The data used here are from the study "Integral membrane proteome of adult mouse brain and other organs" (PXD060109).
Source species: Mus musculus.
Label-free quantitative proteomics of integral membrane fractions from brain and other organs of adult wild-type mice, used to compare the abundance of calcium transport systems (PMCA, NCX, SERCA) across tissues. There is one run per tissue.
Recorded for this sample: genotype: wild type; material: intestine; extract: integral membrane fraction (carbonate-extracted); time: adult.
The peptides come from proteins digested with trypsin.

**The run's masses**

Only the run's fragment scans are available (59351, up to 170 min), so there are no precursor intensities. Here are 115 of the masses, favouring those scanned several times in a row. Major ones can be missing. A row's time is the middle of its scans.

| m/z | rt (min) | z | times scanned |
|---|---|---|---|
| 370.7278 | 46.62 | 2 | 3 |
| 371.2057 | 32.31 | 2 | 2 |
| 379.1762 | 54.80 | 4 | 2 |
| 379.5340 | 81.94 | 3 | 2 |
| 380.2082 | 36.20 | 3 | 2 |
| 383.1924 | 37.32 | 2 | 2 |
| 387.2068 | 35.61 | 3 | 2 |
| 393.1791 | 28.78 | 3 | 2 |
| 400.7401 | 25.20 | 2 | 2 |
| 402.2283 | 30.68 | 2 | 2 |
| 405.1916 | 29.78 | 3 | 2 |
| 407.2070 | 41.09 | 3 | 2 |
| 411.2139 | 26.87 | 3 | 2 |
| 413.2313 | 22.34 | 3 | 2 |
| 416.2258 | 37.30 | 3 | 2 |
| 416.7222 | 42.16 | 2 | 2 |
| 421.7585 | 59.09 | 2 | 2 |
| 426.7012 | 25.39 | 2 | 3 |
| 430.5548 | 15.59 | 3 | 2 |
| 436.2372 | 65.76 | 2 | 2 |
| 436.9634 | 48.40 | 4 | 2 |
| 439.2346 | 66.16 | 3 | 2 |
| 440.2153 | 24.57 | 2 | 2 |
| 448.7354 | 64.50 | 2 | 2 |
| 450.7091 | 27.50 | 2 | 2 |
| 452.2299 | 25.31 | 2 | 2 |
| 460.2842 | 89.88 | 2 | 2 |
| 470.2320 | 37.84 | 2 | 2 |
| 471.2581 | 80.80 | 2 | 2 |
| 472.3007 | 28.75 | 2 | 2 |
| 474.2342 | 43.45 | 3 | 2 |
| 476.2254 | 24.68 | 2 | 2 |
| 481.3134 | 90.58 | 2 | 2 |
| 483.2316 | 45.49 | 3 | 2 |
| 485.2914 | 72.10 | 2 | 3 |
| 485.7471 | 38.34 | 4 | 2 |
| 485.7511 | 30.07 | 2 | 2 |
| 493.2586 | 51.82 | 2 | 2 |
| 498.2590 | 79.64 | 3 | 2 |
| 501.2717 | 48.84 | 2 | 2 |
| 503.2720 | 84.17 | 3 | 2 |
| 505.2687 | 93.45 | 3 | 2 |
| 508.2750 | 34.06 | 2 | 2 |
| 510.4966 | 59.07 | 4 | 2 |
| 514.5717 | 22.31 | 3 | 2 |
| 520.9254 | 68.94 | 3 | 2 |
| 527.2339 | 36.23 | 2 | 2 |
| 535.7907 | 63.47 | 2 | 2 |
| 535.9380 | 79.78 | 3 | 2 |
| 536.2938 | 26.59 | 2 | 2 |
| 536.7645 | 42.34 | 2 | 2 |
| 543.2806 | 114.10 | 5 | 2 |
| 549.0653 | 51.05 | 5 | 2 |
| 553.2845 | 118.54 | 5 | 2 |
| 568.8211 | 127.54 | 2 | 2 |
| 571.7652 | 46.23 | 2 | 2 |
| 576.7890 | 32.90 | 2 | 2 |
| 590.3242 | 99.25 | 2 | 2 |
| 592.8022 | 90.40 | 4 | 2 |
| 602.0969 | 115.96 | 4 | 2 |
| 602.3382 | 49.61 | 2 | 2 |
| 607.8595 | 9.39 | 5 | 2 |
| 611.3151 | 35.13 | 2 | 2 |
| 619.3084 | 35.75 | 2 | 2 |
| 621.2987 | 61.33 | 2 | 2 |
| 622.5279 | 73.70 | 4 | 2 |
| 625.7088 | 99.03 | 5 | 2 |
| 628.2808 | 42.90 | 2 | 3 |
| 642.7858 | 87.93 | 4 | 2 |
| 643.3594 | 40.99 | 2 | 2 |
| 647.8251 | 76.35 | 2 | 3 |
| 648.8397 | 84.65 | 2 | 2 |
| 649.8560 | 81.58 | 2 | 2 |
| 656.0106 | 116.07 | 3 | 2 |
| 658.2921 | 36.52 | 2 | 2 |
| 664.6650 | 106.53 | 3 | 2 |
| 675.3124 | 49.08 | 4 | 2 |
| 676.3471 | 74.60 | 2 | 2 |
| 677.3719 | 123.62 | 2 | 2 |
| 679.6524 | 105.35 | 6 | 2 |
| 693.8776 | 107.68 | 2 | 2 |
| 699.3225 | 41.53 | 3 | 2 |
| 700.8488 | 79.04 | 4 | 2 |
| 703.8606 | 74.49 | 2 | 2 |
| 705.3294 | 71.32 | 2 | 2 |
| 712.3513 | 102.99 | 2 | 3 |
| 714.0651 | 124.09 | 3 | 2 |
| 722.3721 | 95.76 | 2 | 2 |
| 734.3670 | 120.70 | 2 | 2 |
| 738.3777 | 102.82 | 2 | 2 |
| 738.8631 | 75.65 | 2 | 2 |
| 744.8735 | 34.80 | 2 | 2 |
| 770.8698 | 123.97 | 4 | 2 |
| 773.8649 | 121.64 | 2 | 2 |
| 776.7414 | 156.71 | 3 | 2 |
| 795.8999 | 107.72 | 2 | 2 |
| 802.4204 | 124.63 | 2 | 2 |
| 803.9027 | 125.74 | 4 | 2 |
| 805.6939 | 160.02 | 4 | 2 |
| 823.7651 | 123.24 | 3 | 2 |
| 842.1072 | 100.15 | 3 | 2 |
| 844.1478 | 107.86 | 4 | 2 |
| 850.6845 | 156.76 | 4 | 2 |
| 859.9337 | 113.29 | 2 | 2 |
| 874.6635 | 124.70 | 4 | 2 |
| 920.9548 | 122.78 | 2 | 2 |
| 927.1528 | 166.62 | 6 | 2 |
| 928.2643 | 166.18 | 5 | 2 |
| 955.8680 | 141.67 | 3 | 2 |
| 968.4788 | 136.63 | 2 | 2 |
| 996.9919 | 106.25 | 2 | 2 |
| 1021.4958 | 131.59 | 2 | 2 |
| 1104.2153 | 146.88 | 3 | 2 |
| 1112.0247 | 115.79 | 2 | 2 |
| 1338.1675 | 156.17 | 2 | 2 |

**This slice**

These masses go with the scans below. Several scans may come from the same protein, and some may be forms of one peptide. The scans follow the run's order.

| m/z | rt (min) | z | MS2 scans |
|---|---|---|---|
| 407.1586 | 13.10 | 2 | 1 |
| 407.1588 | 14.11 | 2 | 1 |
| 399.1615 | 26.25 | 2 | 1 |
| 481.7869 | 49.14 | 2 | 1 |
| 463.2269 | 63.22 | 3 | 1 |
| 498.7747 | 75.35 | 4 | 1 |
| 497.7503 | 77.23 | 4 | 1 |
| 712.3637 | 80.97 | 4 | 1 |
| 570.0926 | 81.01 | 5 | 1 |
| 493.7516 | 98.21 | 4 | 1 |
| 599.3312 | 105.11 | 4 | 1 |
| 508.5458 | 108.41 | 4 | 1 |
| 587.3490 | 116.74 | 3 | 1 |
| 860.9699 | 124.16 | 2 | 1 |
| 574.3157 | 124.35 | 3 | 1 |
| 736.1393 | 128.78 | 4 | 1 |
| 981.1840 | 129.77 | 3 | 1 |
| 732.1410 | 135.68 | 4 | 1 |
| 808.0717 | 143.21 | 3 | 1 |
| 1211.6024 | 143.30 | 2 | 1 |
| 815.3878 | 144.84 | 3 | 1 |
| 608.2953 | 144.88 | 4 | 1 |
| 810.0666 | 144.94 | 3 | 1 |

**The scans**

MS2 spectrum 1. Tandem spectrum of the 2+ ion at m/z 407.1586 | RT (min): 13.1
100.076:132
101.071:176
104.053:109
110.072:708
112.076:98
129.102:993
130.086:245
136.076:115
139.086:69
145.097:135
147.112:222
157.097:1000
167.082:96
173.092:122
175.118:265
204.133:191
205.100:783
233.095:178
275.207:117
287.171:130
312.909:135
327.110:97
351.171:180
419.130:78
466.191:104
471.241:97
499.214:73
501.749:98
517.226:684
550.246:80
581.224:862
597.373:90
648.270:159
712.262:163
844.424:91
Rank 1: TMDDM[+15.9949]GK (prob. 0.99)
From: Amine oxidase [flavin-containing] A (Maoa, Q64133)
Fragment assignments: y1 = 147.112 | y2 = 204.133 | y3 = 351.171 | y4 = 466.191 | y5 = 581.224 | y6 = 712.262 | b2 = 233.095 | y1-H2O = 129.102 | y1-NH3 = 130.086 | y3-CH4SO = 287.171 | y5-CH4SO = 517.226 | a2 = 205.100 | imm M = 104.053

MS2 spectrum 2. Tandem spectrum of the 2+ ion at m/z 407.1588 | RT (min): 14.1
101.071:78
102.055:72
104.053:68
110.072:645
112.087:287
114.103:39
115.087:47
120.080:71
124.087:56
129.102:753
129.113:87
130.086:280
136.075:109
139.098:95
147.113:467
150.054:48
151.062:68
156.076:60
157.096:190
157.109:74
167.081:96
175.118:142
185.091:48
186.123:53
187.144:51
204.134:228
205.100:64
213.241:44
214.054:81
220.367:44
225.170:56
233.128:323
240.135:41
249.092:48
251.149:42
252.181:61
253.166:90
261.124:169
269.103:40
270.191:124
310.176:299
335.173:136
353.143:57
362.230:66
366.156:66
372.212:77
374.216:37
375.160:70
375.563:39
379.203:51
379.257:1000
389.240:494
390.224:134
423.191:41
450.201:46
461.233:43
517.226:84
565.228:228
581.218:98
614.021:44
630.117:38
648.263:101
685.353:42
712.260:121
Same precursor as scan 1. A modification may sit on another residue here, which would move the fragments between the two sites. Shared peaks include scan 1's y1, y2 and y6.
Rank 1: TM[+15.9949]DDMGK (prob. 0.99)
From: Amine oxidase [flavin-containing] A (Maoa, Q64133)
Fragment assignments: y1 = 147.113 | y2 = 204.134 | y3 = 335.173 | y4 = 450.201 | y5 = 565.228 | y6 = 712.260 | b2 = 249.092 | y1-H2O = 129.102 | y1-NH3 = 130.086 | y2-H2O = 186.123 | y6-CH4SO = 648.263 | b2-CH4SO = 185.091 | parent-CH4SO++ = 375.160 | imm M = 104.053

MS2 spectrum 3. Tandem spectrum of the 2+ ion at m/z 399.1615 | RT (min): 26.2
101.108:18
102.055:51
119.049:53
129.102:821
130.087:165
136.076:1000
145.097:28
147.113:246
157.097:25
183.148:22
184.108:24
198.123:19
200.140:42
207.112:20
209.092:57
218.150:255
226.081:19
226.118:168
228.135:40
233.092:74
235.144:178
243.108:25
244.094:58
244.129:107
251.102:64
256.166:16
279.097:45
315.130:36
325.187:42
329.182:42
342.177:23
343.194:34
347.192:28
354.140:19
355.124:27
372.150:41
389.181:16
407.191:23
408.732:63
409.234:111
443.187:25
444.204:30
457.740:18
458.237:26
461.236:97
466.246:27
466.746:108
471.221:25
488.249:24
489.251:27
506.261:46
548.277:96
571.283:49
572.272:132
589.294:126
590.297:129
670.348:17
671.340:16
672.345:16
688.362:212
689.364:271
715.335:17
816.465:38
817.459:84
Rank 1: TMDDMGK (prob. 0.80); another sequence or form (prob. 0.20)
From: Amine oxidase [flavin-containing] A (Maoa, Q64133), if the peptide is right
Fragment assignments: y1 = 147.113 | b2 = 233.092 | y1-H2O = 129.102 | y1-NH3 = 130.087 | imm K = 101.108
Probably co-isolated: VYDKVQNEAK, 3+, precursor 398.54. Ions: y2 = 218.150 | y3 = 347.192 | y4 = 461.236 | b4 = 506.261 | y5 = 589.294 | y6 = 688.362

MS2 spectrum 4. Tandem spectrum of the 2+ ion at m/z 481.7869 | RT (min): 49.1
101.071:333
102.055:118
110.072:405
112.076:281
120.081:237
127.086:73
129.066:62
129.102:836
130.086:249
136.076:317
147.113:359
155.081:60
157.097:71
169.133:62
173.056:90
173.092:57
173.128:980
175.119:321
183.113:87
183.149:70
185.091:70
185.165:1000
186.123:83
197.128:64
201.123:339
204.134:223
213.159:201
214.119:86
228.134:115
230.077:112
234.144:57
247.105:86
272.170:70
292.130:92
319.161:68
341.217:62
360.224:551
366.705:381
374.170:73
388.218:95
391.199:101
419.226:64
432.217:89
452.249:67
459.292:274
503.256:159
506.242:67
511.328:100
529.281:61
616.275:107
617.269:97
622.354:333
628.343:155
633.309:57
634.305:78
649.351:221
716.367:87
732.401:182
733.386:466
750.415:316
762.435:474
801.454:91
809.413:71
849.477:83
Rank 1: LVQYVK[+27.9949]GK (prob. 0.90)
From: Amine oxidase [flavin-containing] A (Maoa, Q64133)
Fragment assignments: y1 = 147.113 | y2 = 204.134 | y3 = 360.224 | y4 = 459.292 | y5 = 622.354 | y6 = 750.415 | y7 = 849.477 | b2 = 213.159 | b3 = 341.217 | y1-H2O = 129.102 | y1-NH3 = 130.086 | y2-H2O = 186.123 | y6-NH3 = 733.386 | a2 = 185.165 | internal VQY = 391.199 | internal YVK[+27.9949] = 419.226 | imm Q = 101.071 | imm Y = 136.076

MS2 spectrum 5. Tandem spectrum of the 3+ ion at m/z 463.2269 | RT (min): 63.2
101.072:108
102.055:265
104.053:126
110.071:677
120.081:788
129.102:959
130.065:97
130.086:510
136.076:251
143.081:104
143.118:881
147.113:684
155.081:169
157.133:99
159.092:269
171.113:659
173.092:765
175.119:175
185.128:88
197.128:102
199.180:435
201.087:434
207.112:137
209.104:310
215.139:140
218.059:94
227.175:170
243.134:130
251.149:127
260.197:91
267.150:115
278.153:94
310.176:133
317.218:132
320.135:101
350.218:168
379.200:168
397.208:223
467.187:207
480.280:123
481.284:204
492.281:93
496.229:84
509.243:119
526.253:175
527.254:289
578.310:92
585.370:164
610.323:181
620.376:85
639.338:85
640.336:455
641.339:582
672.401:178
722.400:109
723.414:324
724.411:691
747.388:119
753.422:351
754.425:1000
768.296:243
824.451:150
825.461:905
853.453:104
Rank 1: HAEEWDKITMK (prob. 0.99)
From: Amine oxidase [flavin-containing] A (Maoa, Q64133)
Fragment assignments: y1 = 147.113 | y2 = 278.153 | y3 = 379.200 | y4 = 492.281 | y5 = 620.376 | b2 = 209.104 | b4 = 467.187 | b6 = 768.296 | y1-H2O = 129.102 | y1-NH3 = 130.086 | b3-H2O = 320.135 | b8-H2O++ = 496.229 | imm E = 102.055 | imm M = 104.053 | imm H = 110.071 | imm W = 159.092

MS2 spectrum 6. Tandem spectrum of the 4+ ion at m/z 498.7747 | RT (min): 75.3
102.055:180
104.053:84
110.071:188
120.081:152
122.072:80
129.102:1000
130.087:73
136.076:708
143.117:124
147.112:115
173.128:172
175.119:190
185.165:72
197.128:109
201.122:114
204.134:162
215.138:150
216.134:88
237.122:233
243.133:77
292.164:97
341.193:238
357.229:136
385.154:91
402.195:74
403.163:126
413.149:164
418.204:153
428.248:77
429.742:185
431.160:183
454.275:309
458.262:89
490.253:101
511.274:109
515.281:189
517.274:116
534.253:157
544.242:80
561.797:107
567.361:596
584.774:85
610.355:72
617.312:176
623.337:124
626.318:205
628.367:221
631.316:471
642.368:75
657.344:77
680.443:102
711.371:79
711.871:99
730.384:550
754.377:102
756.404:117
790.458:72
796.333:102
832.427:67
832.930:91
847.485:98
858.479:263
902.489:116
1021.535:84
Rank 1: LSKELGIETYKVNVNER (prob. 0.99)
From: Amine oxidase [flavin-containing] A (Maoa, Q64133)
Fragment assignments: y1 = 175.119 | y3 = 418.204 | y4 = 517.274 | y5 = 631.316 | y6 = 730.384 | y7 = 858.479 | y7++ = 429.742 | y8 = 1021.535 | y8++ = 511.274 | y9++ = 561.797 | y10++ = 626.318 | y12++ = 711.371 | y14++ = 832.427 | b2 = 201.122 | b4 = 458.262 | b6 = 628.367 | y10-H2O++ = 617.312 | b6-H2O = 610.355 | b11-NH3++ = 623.337 | a2 = 173.128 | internal KELG = 428.248 | imm E = 102.055 | imm Y = 136.076 | y12++ isotope = 711.871 | y14++ isotope = 832.930

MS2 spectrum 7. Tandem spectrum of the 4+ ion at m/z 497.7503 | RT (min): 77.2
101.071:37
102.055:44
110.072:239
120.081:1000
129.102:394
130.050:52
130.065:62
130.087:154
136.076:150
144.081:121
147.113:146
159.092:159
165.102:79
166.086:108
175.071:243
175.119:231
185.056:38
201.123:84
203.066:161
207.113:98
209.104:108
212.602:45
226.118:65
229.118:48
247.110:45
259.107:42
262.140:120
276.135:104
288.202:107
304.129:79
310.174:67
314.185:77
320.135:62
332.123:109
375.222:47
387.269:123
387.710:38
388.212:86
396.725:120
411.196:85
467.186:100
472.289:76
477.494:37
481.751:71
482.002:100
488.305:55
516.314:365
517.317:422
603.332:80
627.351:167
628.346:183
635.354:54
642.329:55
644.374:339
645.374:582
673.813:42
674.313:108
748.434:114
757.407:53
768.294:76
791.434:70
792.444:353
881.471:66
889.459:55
Against scan 5, the neutral mass is about 600.31 Da heavier. Shared peaks include that scan's b2, b4, b6 and y1.
Rank 1: HAEEWDKITM[+15.9949]KDLIDK (prob. 0.99)
From: Amine oxidase [flavin-containing] A (Maoa, Q64133)
Fragment assignments: y1 = 147.113 | y2 = 262.140 | y3 = 375.222 | y4 = 488.305 | y5 = 603.332 | b2 = 209.104 | b4 = 467.186 | b6 = 768.294 | y1-H2O = 129.102 | y1-NH3 = 130.087 | y8-NH3++ = 481.751 | b3-H2O = 320.135 | imm E = 102.055 | imm H = 110.072 | imm W = 159.092
Probably co-isolated: DSFQEVLR, 2+, precursor 497.25. Ions: y1 = 175.119 | b2 = 203.066 | y2 = 288.202 | y3 = 387.269 | y4 = 516.314 | y5 = 644.374 | y6 = 791.434

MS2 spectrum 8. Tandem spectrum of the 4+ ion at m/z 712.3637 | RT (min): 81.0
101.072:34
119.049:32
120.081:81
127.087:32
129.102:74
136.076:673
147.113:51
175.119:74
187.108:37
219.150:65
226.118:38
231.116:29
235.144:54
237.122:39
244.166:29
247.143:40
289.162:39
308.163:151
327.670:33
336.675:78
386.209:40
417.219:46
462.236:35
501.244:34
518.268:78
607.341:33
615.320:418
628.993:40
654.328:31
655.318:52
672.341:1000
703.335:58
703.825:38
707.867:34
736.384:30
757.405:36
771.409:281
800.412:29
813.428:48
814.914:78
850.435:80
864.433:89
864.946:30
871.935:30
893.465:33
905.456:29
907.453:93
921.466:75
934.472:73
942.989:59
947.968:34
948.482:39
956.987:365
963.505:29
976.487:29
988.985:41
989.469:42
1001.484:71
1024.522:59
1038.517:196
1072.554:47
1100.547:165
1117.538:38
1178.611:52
Rank 1: TYTVRNEHVKWVDVGGAYVGPTQNR (prob. 0.99)
From: Amine oxidase [flavin-containing] A (Maoa, Q64133)
Fragment assignments: y1 = 175.119 | y2 = 289.162 | y3 = 417.219 | y4 = 518.268 | y5 = 615.320 | y5++ = 308.163 | y6 = 672.341 | y6++ = 336.675 | y7 = 771.409 | y7++ = 386.209 | y8 = 934.472 | b8 = 1001.484 | b8++ = 501.244 | b9 = 1100.547 | b11++ = 707.867 | b12++ = 757.405 | b13++ = 814.914 | b16++ = 921.466 | b17++ = 956.987 | b18++ = 1038.517 | y6-H2O = 654.328 | y6-NH3 = 655.318 | y6-H2O++ = 327.670 | y16-H2O++ = 864.946 | b17-NH3++ = 948.482 | a2 = 237.122 | a9 = 1072.554 | imm Q = 101.072 | imm Y = 136.076

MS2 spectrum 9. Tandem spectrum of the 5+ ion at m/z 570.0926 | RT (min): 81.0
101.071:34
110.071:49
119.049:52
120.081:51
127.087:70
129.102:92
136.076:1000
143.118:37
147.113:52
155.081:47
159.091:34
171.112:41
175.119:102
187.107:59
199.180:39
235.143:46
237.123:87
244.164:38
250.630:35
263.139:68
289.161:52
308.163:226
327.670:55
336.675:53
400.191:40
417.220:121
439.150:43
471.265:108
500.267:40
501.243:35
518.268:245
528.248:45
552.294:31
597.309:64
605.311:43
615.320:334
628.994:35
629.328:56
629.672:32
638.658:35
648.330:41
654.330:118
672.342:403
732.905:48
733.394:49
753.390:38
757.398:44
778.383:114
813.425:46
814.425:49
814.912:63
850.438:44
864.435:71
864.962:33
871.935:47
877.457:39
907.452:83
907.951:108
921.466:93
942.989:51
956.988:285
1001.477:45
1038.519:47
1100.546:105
The same neutral mass as scan 8, at another charge and at about the same time. The peaks in common include that scan's y1, y2, y3, y4, y5, y5++, y6 and y6++.
Rank 1: TYTVRNEHVKWVDVGGAYVGPTQNR (prob. 0.99)
From: Amine oxidase [flavin-containing] A (Maoa, Q64133)
Fragment assignments: y1 = 175.119 | y2 = 289.161 | y3 = 417.220 | y4 = 518.268 | y5 = 615.320 | y5++ = 308.163 | y6 = 672.342 | y6++ = 336.675 | b8 = 1001.477 | b8++ = 501.243 | b9 = 1100.546 | b12++ = 757.398 | b13++ = 814.912 | b16++ = 921.466 | b17++ = 956.988 | b18++ = 1038.519 | y3-NH3 = 400.191 | y4-H2O++ = 250.630 | y5-H2O = 597.309 | y6-H2O = 654.330 | y6-H2O++ = 327.670 | a2 = 237.123 | internal GP-CO = 127.087 | internal GP = 155.081 | internal YV-CO = 235.143 | internal YV = 263.139 | internal TVRN = 471.265 | imm Q = 101.071 | imm H = 110.071 | imm Y = 136.076 | imm W = 159.091

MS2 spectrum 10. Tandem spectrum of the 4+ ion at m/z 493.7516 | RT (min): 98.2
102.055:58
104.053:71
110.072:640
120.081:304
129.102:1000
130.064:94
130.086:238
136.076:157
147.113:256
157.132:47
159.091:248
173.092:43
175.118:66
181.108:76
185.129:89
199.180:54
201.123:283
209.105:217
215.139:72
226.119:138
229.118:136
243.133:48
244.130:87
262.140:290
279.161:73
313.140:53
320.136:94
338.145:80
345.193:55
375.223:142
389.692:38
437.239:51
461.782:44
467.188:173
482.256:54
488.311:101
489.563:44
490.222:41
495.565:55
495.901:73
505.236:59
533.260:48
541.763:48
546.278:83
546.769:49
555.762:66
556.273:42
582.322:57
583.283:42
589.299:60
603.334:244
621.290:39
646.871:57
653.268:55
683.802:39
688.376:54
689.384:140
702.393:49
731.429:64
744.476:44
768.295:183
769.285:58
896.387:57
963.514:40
Against scan 7, the neutral mass is about 15.99 Da lighter. Recurring here: that scan's b2, b4, b6, y1, y2, y3, y4 and y5.
Rank 1: HAEEWDKITMKDLIDK (prob. 0.99)
From: Amine oxidase [flavin-containing] A (Maoa, Q64133)
Fragment assignments: y1 = 147.113 | y2 = 262.140 | y3 = 375.223 | y4 = 488.311 | y5 = 603.334 | y6 = 731.429 | y8 = 963.514 | y8++ = 482.256 | b2 = 209.105 | b3 = 338.145 | b4 = 467.188 | b5 = 653.268 | b6 = 768.295 | b7 = 896.387 | b8++ = 505.236 | b9++ = 555.762 | b10++ = 621.290 | b12+++ = 495.565 | b13+++ = 533.260 | y1-H2O = 129.102 | y1-NH3 = 130.086 | y2-H2O = 244.130 | b3-H2O = 320.136 | a2 = 181.108 | internal DL-CO = 201.123 | internal IT = 215.139 | internal DL = 229.118 | imm E = 102.055 | imm M = 104.053 | imm H = 110.072 | imm W = 159.091 | b12+++ isotope = 495.901

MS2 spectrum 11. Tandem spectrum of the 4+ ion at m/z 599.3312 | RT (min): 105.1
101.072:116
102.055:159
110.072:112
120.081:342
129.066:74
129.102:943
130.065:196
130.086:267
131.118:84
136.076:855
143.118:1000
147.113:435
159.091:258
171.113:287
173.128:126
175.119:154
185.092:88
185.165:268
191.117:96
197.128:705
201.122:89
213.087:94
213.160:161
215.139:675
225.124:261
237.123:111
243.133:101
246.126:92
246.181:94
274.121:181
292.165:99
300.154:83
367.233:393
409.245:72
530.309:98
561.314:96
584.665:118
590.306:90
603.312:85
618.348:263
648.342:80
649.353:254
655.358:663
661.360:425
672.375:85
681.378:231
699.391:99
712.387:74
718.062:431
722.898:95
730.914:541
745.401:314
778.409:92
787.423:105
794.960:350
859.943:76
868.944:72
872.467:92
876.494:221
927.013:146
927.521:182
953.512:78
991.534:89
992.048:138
Rank 1: ELGIETYKVNVNERLVQYVK (prob. 0.99)
From: Amine oxidase [flavin-containing] A (Maoa, Q64133)
Fragment assignments: y1 = 147.113 | y2 = 246.181 | y3 = 409.245 | y11++ = 681.378 | y12++ = 730.914 | y13++ = 794.960 | y13+++ = 530.309 | y14++ = 876.494 | y14+++ = 584.665 | y15++ = 927.013 | y15+++ = 618.348 | y16++ = 991.534 | y16+++ = 661.360 | y18+++ = 718.062 | b2 = 243.133 | b3 = 300.154 | y1-H2O = 129.102 | y1-NH3 = 130.086 | y11-H2O++ = 672.375 | b2-H2O = 225.124 | a1 = 102.055 | a2 = 215.139 | internal LG-CO = 143.118 | internal LG = 171.113 | internal LV-CO = 185.165 | internal LV = 213.160 | internal YK = 292.165 | imm Q = 101.072 | imm Y = 136.076 | y15++ isotope = 927.521

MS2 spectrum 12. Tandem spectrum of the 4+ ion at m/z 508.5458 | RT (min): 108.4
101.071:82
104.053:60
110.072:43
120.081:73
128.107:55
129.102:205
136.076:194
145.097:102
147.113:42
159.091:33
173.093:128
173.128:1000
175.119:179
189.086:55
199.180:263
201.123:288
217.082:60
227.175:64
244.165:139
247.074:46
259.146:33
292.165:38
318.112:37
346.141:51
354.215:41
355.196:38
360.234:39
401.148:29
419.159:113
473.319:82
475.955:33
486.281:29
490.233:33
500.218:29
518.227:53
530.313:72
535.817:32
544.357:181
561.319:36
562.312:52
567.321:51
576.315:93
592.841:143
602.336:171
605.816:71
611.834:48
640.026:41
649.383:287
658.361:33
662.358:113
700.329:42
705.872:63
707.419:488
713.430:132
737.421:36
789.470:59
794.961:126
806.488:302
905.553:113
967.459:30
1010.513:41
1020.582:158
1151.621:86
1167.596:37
Rank 1: LLSEYKINVLVLEARDR (prob. 0.99)
From: Amine oxidase [flavin-containing] A (Maoa, Q64133)
Fragment assignments: y1 = 175.119 | y4++ = 259.146 | y8++ = 486.281 | y9++ = 535.817 | y10++ = 592.841 | y11++ = 649.383 | y12++ = 713.430 | y12+++ = 475.955 | y13++ = 794.961 | y13+++ = 530.313 | y15+++ = 602.336 | y16+++ = 640.026 | b2 = 227.175 | a2 = 199.180 | imm Y = 136.076

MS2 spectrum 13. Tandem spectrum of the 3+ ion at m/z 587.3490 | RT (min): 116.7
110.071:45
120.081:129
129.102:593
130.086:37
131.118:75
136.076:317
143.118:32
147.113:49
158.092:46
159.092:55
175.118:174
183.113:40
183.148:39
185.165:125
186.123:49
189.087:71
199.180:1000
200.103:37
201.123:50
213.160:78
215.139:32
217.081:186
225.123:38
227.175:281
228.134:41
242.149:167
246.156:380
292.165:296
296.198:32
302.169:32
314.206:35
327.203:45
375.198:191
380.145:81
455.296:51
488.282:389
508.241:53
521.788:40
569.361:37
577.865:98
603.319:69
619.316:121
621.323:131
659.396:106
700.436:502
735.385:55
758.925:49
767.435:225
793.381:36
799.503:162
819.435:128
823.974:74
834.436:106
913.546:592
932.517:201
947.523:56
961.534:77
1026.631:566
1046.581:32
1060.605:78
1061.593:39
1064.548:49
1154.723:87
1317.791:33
Compared with scan 12, this peptide measures about 271.13 Da lighter. The peaks in common include scan 12's b2 and y1. Moved by the same mass, divided by the ion's charge: that scan's y12++ to 577.865 (y10++ here), y13++ to 659.396 (y11++ here).
Rank 1: LLSEYKINVLVLEAR (prob. 0.99)
From: Amine oxidase [flavin-containing] A (Maoa, Q64133)
Fragment assignments: y1 = 175.118 | y2 = 246.156 | y3 = 375.198 | y4 = 488.282 | y6 = 700.436 | y7 = 799.503 | y8 = 913.546 | y9 = 1026.631 | y10 = 1154.723 | y10++ = 577.865 | y11 = 1317.791 | y11++ = 659.396 | y13++ = 767.435 | y14++ = 823.974 | b2 = 227.175 | b3 = 314.206 | b8 = 961.534 | b9 = 1060.605 | y1-NH3 = 158.092 | y13-NH3++ = 758.925 | b3-H2O = 296.198 | a2 = 199.180 | internal LS-H2O = 183.113 | internal VL-CO = 185.165 | internal SE-CO = 189.087 | internal LS = 201.123 | internal VL = 213.160 | internal SE = 217.081 | internal IN = 228.134 | internal YK = 292.165 | internal INV = 327.203 | internal SEY = 380.145 | internal KINV = 455.296 | internal SEYK = 508.241 | imm Y = 136.076

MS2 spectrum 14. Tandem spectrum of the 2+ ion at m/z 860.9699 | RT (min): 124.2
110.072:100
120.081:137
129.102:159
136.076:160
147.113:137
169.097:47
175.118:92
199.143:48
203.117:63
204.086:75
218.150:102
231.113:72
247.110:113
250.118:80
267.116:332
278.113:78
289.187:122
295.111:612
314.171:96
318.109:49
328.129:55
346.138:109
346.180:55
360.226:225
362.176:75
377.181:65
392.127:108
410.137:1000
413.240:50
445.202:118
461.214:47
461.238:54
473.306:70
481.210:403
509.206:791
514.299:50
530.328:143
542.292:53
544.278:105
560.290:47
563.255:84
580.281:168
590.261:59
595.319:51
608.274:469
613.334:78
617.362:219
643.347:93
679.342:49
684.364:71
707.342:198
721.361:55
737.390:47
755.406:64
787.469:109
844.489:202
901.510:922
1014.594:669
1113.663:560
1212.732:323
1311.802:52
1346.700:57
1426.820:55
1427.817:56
Rank 1: M[+15.9949]FDVVVIGGGISGLAAAK (prob. 0.99)
From: Amine oxidase [flavin-containing] A (Maoa, Q64133)
Fragment assignments: y1 = 147.113 | y2 = 218.150 | y3 = 289.187 | y4 = 360.226 | y5 = 473.306 | y6 = 530.328 | y7 = 617.362 | y9 = 787.469 | y10 = 844.489 | y11 = 901.510 | y12 = 1014.594 | y13 = 1113.663 | y14 = 1212.732 | y15 = 1311.802 | y16 = 1426.820 | b2 = 295.111 | b3 = 410.137 | b4 = 509.206 | b5 = 608.274 | b6 = 707.342 | y1-H2O = 129.102 | b2-CH4SO = 231.113 | b3-CH4SO = 346.138 | b3-H2O = 392.127 | b5-CH4SO = 544.278 | b5-H2O = 590.261 | b6-CH4SO = 643.347 | a2 = 267.116 | a4 = 481.210 | a5 = 580.281 | internal VV = 199.143 | internal DVV = 314.171 | internal DVVV = 413.240 | internal FDVV = 461.238 | imm F = 120.081 | y16 isotope = 1427.817

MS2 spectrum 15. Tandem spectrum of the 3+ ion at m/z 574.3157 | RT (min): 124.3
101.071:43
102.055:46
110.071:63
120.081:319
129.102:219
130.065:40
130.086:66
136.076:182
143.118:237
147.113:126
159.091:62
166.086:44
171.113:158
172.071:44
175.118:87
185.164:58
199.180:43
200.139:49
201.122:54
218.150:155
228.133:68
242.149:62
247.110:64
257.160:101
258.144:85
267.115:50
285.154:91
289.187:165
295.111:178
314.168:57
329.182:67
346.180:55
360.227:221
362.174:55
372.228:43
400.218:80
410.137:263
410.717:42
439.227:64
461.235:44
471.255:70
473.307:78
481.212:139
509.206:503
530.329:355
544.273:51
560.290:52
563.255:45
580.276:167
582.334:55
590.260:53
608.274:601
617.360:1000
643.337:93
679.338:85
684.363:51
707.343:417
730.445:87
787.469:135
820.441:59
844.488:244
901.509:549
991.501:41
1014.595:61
Same neutral mass as scan 14, at another charge and at about the same time. The peaks in common include scan 14's y4, y5, y6, y7, y9, y10, y11 and y12.
Rank 1: M[+15.9949]FDVVVIGGGISGLAAAK (prob. 0.99)
From: Amine oxidase [flavin-containing] A (Maoa, Q64133)
Fragment assignments: y1 = 147.113 | y2 = 218.150 | y3 = 289.187 | y4 = 360.227 | y5 = 473.307 | y6 = 530.329 | y7 = 617.360 | y8 = 730.445 | y9 = 787.469 | y10 = 844.488 | y11 = 901.509 | y12 = 1014.595 | b2 = 295.111 | b3 = 410.137 | b4 = 509.206 | b5 = 608.274 | b6 = 707.343 | y1-H2O = 129.102 | y1-NH3 = 130.086 | y2-H2O = 200.139 | y2-NH3 = 201.122 | b5-CH4SO = 544.273 | b5-H2O = 590.260 | a2 = 267.115 | a4 = 481.212 | a5 = 580.276 | internal IG-CO = 143.118 | internal IG = 171.113 | internal GGG = 172.071 | internal IGG = 228.133 | internal GLA = 242.149 | internal GIS = 258.144 | internal IGGG = 285.154 | internal DVV = 314.168 | internal SGLA = 329.182 | internal FDV = 362.174 | imm F = 120.081

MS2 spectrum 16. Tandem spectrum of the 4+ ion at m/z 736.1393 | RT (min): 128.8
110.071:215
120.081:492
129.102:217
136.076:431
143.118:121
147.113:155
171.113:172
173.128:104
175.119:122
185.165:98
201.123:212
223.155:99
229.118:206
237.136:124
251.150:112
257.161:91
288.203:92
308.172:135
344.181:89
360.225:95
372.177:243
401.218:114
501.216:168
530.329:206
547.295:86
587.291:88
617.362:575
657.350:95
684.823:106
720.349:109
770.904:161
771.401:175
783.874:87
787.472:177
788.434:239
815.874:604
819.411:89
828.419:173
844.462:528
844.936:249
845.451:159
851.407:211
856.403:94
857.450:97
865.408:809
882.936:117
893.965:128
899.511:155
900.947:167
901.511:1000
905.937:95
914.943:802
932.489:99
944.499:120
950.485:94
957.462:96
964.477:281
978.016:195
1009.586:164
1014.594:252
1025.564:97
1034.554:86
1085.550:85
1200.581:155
Compared with scan 15, the neutral mass is about 1220.60 Da heavier. Shared peaks include that scan's y1, y4, y6, y7, y9, y11 and y12.
Rank 1: [+42.0106]-TDLEKPSITGHM[+15.9949]FDVVVIGGGISGLAAAK (prob. 0.90)
From: Amine oxidase [flavin-containing] A (Maoa, Q64133)
Fragment assignments: y1 = 147.113 | y4 = 360.225 | y6 = 530.329 | y7 = 617.362 | y9 = 787.472 | y11 = 901.511 | y12 = 1014.594 | b3 = 372.177 | b4 = 501.216 | b12++ = 684.823 | b14++ = 815.874 | b15++ = 865.408 | b16++ = 914.943 | b17++ = 964.477 | b28+++ = 932.489 | y1-H2O = 129.102 | y2-NH3 = 201.123 | b15-H2O++ = 856.403 | b16-H2O++ = 905.937 | a3 = 344.181 | internal DL = 229.118 | imm H = 110.071 | imm F = 120.081
Probably co-isolated: LGFTVFAGVLDKEGPGAEELR, 3+, precursor 735.72. Ions: b2 = 171.113 | y1 = 175.119 | y2 = 288.203 | y7 = 771.401 | y8 = 828.419 | y9 = 957.462 | y11 = 1200.581

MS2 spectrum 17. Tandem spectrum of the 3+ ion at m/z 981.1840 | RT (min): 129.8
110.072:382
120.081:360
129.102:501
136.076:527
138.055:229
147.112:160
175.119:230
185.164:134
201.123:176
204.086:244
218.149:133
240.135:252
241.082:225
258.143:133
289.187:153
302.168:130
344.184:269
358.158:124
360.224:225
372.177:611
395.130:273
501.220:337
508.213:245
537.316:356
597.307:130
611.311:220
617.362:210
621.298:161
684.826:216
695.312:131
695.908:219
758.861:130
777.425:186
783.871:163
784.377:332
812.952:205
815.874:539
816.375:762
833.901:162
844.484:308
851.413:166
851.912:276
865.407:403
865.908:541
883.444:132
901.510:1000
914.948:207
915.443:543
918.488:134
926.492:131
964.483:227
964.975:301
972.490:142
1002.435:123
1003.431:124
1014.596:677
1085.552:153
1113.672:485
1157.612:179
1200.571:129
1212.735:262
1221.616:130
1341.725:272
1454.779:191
The same neutral mass as scan 16, in a different charge state. Shared peaks include scan 16's b15++, b16++, b17++, y1, y4, y7, y11 and y12.
Rank 1: [+42.0106]-TDLEKPSITGHM[+15.9949]FDVVVIGGGISGLAAAK (prob. 0.99)
From: Amine oxidase [flavin-containing] A (Maoa, Q64133)
Fragment assignments: y1 = 147.112 | y2 = 218.149 | y3 = 289.187 | y4 = 360.224 | y7 = 617.362 | y10 = 844.484 | y11 = 901.510 | y12 = 1014.596 | y13 = 1113.672 | y14 = 1212.735 | b3 = 372.177 | b4 = 501.220 | b8 = 926.492 | b11 = 1221.616 | b11++ = 611.311 | b12++ = 684.826 | b14++ = 815.874 | b15++ = 865.407 | b16++ = 914.948 | b17++ = 964.483 | y1-H2O = 129.102 | y2-NH3 = 201.123 | b2-H2O = 241.082 | a3 = 344.184 | internal EK-H2O = 240.135 | internal EK = 258.143 | imm H = 110.072 | imm F = 120.081 | b14++ isotope = 816.375 | b15++ isotope = 865.908

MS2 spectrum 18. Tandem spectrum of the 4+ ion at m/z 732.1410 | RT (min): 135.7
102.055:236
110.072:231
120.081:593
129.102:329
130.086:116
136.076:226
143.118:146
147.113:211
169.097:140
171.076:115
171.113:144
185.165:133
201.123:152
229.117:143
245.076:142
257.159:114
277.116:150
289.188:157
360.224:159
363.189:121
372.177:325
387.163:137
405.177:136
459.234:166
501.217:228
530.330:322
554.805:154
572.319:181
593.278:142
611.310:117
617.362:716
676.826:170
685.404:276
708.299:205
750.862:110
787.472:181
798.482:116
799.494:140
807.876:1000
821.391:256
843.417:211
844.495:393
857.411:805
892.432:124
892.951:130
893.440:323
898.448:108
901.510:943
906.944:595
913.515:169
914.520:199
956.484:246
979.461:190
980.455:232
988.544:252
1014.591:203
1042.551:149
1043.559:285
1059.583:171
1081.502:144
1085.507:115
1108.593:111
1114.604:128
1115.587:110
Compared with scan 16, the neutral mass is about 15.99 Da lighter. Recurring here: that scan's b4, y1, y4, y6, y7, y9, y11 and y12. Shifted by that mass, divided by the ion's charge: scan 16's b12++ to 676.826, b14++ to 807.876, b15++ to 857.411, b16++ to 906.944, b17++ to 956.484.
Rank 1: [+42.0106]-TDLEKPSITGHMFDVVVIGGGISGLAAAK (prob. 0.99)
From: Amine oxidase [flavin-containing] A (Maoa, Q64133)
Fragment assignments: y1 = 147.113 | y3 = 289.188 | y4 = 360.224 | y6 = 530.330 | y7 = 617.362 | y9 = 787.472 | y10 = 844.495 | y11 = 901.510 | y12 = 1014.591 | b3 = 372.177 | b4 = 501.217 | b11++ = 611.310 | b12++ = 676.826 | b14++ = 807.876 | b15++ = 857.411 | b16++ = 906.944 | b17++ = 956.484 | y1-H2O = 129.102 | y1-NH3 = 130.086 | y2-NH3 = 201.123 | internal IG-CO = 143.118 | internal IG = 171.113 | internal DL = 229.117 | imm E = 102.055 | imm H = 110.072 | imm F = 120.081

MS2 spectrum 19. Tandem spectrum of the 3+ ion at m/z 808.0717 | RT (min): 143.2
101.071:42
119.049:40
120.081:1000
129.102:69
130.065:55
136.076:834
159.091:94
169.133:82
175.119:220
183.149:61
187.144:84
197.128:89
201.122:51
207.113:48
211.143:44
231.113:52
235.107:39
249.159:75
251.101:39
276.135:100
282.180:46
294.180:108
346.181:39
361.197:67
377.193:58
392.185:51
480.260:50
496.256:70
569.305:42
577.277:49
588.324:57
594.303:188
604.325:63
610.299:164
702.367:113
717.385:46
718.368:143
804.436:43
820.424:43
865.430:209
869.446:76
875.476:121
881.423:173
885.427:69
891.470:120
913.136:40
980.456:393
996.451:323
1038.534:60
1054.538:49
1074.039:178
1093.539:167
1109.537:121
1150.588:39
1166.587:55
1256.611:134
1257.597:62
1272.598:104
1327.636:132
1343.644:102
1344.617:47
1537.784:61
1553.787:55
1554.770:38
Rank 1: GAFPPVW[+15.9949]NPLAYLDYNNLWR (prob. 0.65); another sequence or form (prob. 0.35)
From: Amine oxidase [flavin-containing] A (Maoa, Q64133), if the peptide is right
Fragment assignments: y1 = 175.119 | y2 = 361.197 | y4 = 588.324 | y5 = 702.367 | y6 = 865.430 | y7 = 980.456 | y8 = 1093.539 | y9 = 1256.611 | y10 = 1327.636 | y12 = 1537.784 | y17++ = 1074.039 | b3 = 276.135 | b6 = 569.305 | b8 = 885.427 | b11 = 1166.587 | a2 = 101.071 | internal PV-CO = 169.133 | internal PL-CO = 183.149 | internal PV = 197.128 | internal AY-CO = 207.113 | internal PL = 211.143 | internal AY = 235.107 | internal PLA = 282.180 | internal PPV = 294.180 | internal PPVW[+15.9949] = 496.256 | internal PPVW[+15.9949]N = 610.299 | imm F = 120.081 | imm Y = 136.076 | imm W = 159.091

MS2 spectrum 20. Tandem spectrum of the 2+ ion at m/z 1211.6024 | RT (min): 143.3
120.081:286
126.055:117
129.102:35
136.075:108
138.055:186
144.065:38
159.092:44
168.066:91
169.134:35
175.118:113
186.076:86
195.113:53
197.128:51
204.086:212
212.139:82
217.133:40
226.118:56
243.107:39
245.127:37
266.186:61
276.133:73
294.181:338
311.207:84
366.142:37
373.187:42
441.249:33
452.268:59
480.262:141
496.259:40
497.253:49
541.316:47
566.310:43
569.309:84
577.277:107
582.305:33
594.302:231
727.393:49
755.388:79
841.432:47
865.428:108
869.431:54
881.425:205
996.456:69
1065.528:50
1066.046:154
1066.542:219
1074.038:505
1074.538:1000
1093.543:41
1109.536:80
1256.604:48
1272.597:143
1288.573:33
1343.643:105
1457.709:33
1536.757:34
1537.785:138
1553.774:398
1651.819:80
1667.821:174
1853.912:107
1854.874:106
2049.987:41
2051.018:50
Rank 1: GAFPPVWNPLAYLDYNNLW[+15.9949]R (prob. 0.70); another sequence or form (prob. 0.30)
From: Amine oxidase [flavin-containing] A (Maoa, Q64133), if the peptide is right
Fragment assignments: y1 = 175.118 | y6 = 881.425 | y7 = 996.456 | y8 = 1109.536 | y9 = 1272.597 | y10 = 1343.643 | y12 = 1553.774 | y13 = 1667.821 | y14 = 1853.912 | y17++ = 1074.038 | b3 = 276.133 | b4 = 373.187 | b6 = 569.309 | b7 = 755.388 | b8 = 869.431 | y12-NH3 = 1536.757 | y17-NH3++ = 1065.528 | a6 = 541.316 | a7 = 727.393 | a8 = 841.432 | internal PPV = 294.181 | internal FPPV = 441.249 | internal PPVW = 480.262 | internal PVWN = 497.253 | internal PPVWN = 594.302 | imm F = 120.081 | imm Y = 136.075 | imm W = 159.092 | y17++ isotope = 1074.538

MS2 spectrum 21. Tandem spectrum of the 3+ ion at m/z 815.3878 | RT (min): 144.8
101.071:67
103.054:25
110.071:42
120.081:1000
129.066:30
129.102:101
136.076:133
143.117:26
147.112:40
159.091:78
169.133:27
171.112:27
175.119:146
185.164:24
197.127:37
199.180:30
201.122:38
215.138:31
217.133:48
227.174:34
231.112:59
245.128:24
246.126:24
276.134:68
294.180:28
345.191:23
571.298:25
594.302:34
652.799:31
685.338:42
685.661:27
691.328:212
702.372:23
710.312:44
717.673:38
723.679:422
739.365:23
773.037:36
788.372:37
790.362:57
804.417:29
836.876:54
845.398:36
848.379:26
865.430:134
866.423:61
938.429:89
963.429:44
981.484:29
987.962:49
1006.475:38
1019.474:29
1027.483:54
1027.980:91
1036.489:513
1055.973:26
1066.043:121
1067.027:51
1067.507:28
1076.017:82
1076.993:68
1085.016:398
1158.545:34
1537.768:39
Rank 1: GAFPPVWNPLAYLDYNNLWR, carrying a calcium ion in place of two protons (+37.947 Da) at an undetermined site (prob. 0.90)
From: Amine oxidase [flavin-containing] A (Maoa, Q64133)
Fragment assignments: y1 = 175.119 | y5 = 702.372 | y6 = 865.430 | y12++ = 788.372 | y13++ = 845.398 | y14++ = 938.429 | y15++ = 987.962 | y16++ = 1036.489 | y17++ = 1085.016 | y17+++ = 723.679 | y18++ = 1158.545 | b2 = 129.066 | b3 = 276.134 | y4-NH3 = 571.298 | y5-NH3 = 685.338 | y13-NH3++ = 836.876 | y16-H2O++ = 1027.483 | y16-NH3++ = 1027.980 | y17-H2O++ = 1076.017 | a2 = 101.071 | internal PV-CO = 169.133 | internal PV = 197.127 | internal FP-CO = 217.133 | internal FP = 245.128 | internal PPV = 294.180 | internal PPVWN = 594.302 | imm F = 120.081 | imm Y = 136.076 | imm W = 159.091

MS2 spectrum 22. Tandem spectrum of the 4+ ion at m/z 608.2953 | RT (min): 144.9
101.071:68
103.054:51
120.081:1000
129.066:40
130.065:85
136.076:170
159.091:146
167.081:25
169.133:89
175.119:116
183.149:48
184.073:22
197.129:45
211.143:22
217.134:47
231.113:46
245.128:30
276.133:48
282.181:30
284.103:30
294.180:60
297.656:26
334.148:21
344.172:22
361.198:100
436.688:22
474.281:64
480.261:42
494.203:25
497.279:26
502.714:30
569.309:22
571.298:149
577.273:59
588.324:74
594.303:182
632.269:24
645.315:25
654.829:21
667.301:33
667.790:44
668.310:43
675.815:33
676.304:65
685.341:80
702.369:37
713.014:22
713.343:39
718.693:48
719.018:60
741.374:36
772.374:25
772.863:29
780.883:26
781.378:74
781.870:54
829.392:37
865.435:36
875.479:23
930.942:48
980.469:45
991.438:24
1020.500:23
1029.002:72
Compared with scan 21, this peptide measures about 13.99 Da lighter. Shared peaks include scan 21's b2, b3, y1, y5 and y6. Shifted by that mass, divided by the ion's charge: scan 21's y12++ to 781.378.
Rank 1: GAFPPVWNPLAYLDYNNLWR + an aluminium ion in place of three protons (+23.958 Da) (site open) (prob. 0.90)
From: Amine oxidase [flavin-containing] A (Maoa, Q64133)
Fragment assignments: y1 = 175.119 | y2 = 361.198 | y3 = 474.281 | y4 = 588.324 | y5 = 702.369 | y6 = 865.435 | y7++ = 502.714 | y10++ = 676.304 | y12++ = 781.378 | b2 = 129.066 | b3 = 276.133 | b6 = 569.309 | y2-NH3 = 344.172 | y4-NH3 = 571.298 | y5-NH3 = 685.341 | y7-NH3++ = 494.203 | y9-NH3++ = 632.269 | y10-H2O++ = 667.301 | y10-NH3++ = 667.790 | y12-H2O++ = 772.374 | y12-NH3++ = 772.863 | y13-H2O++ = 829.392 | y16-H2O++ = 1020.500 | a2 = 101.071 | internal PV-CO = 169.133 | internal PL-CO = 183.149 | internal PV = 197.129 | internal PL = 211.143 | internal FP-CO = 217.134 | internal FP = 245.128 | internal PLA = 282.181 | internal PPV = 294.180 | internal PPVW = 480.261 | internal PPVWN = 594.303 | imm F = 120.081 | imm Y = 136.076 | imm W = 159.091

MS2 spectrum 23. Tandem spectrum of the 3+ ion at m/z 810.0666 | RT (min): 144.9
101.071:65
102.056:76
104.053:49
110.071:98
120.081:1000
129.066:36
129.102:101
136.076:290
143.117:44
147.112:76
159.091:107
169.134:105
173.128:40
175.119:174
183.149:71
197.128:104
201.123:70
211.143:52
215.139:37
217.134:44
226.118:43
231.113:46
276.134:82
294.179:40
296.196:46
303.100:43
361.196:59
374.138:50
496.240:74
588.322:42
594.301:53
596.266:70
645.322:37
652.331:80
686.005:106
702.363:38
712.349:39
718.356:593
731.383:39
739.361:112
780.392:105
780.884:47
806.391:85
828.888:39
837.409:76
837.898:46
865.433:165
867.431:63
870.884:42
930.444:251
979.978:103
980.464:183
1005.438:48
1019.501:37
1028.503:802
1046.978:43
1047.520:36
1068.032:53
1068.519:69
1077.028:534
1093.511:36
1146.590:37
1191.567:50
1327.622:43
Rank 1: unidentified

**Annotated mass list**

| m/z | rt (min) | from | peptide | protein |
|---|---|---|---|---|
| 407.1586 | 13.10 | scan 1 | TMDDM[+15.9949]GK | Maoa |
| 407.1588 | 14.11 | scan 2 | TM[+15.9949]DDMGK | Maoa |
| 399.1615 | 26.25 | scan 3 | TMDDMGK (uncertain) | Maoa, if the peptide is right |
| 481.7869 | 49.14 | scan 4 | LVQYVK[+27.9949]GK | Maoa |
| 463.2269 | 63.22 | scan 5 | HAEEWDKITMK | Maoa |
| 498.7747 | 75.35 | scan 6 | LSKELGIETYKVNVNER | Maoa |
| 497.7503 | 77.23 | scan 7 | HAEEWDKITM[+15.9949]KDLIDK | Maoa |
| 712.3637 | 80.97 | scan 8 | TYTVRNEHVKWVDVGGAYVGPTQNR | Maoa |
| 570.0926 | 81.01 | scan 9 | TYTVRNEHVKWVDVGGAYVGPTQNR | Maoa |
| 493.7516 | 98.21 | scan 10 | HAEEWDKITMKDLIDK | Maoa |
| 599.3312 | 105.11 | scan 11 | ELGIETYKVNVNERLVQYVK | Maoa |
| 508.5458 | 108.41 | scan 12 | LLSEYKINVLVLEARDR | Maoa |
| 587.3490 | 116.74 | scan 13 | LLSEYKINVLVLEAR | Maoa |
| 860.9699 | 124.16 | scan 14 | M[+15.9949]FDVVVIGGGISGLAAAK | Maoa |
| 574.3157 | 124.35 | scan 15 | M[+15.9949]FDVVVIGGGISGLAAAK | Maoa |
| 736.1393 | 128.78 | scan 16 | [+42.0106]-TDLEKPSITGHM[+15.9949]FDVVVIGGGISGLAAAK | Maoa |
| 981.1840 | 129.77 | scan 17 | [+42.0106]-TDLEKPSITGHM[+15.9949]FDVVVIGGGISGLAAAK | Maoa |
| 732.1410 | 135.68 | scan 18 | [+42.0106]-TDLEKPSITGHMFDVVVIGGGISGLAAAK | Maoa |
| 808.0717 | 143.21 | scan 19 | GAFPPVW[+15.9949]NPLAYLDYNNLWR (uncertain) | Maoa, if the peptide is right |
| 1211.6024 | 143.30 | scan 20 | GAFPPVWNPLAYLDYNNLW[+15.9949]R (uncertain) | Maoa, if the peptide is right |
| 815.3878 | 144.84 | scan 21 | GAFPPVWNPLAYLDYNNLWR and a calcium ion in place of two protons (+37.947 Da), position not fixed by the fragments | Maoa |
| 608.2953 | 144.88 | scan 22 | GAFPPVWNPLAYLDYNNLWR with an aluminium ion in place of three protons (+23.958 Da) (unlocalised) | Maoa |
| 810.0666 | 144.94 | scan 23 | no label | - |

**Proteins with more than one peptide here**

- Scans 1, 2, 4, 5, 6, 7, 8, 9, 10, 11, 12, 13, 14, 15, 16, 17, 18, 21 and 22: 12 peptides of Amine oxidase [flavin-containing] A (Maoa, Q64133). These scans cover residues 2-47, 52-76, 80-104, 110-136 and 148-163 of its 526 residues. Scans 3, 19 and 20 may belong here too.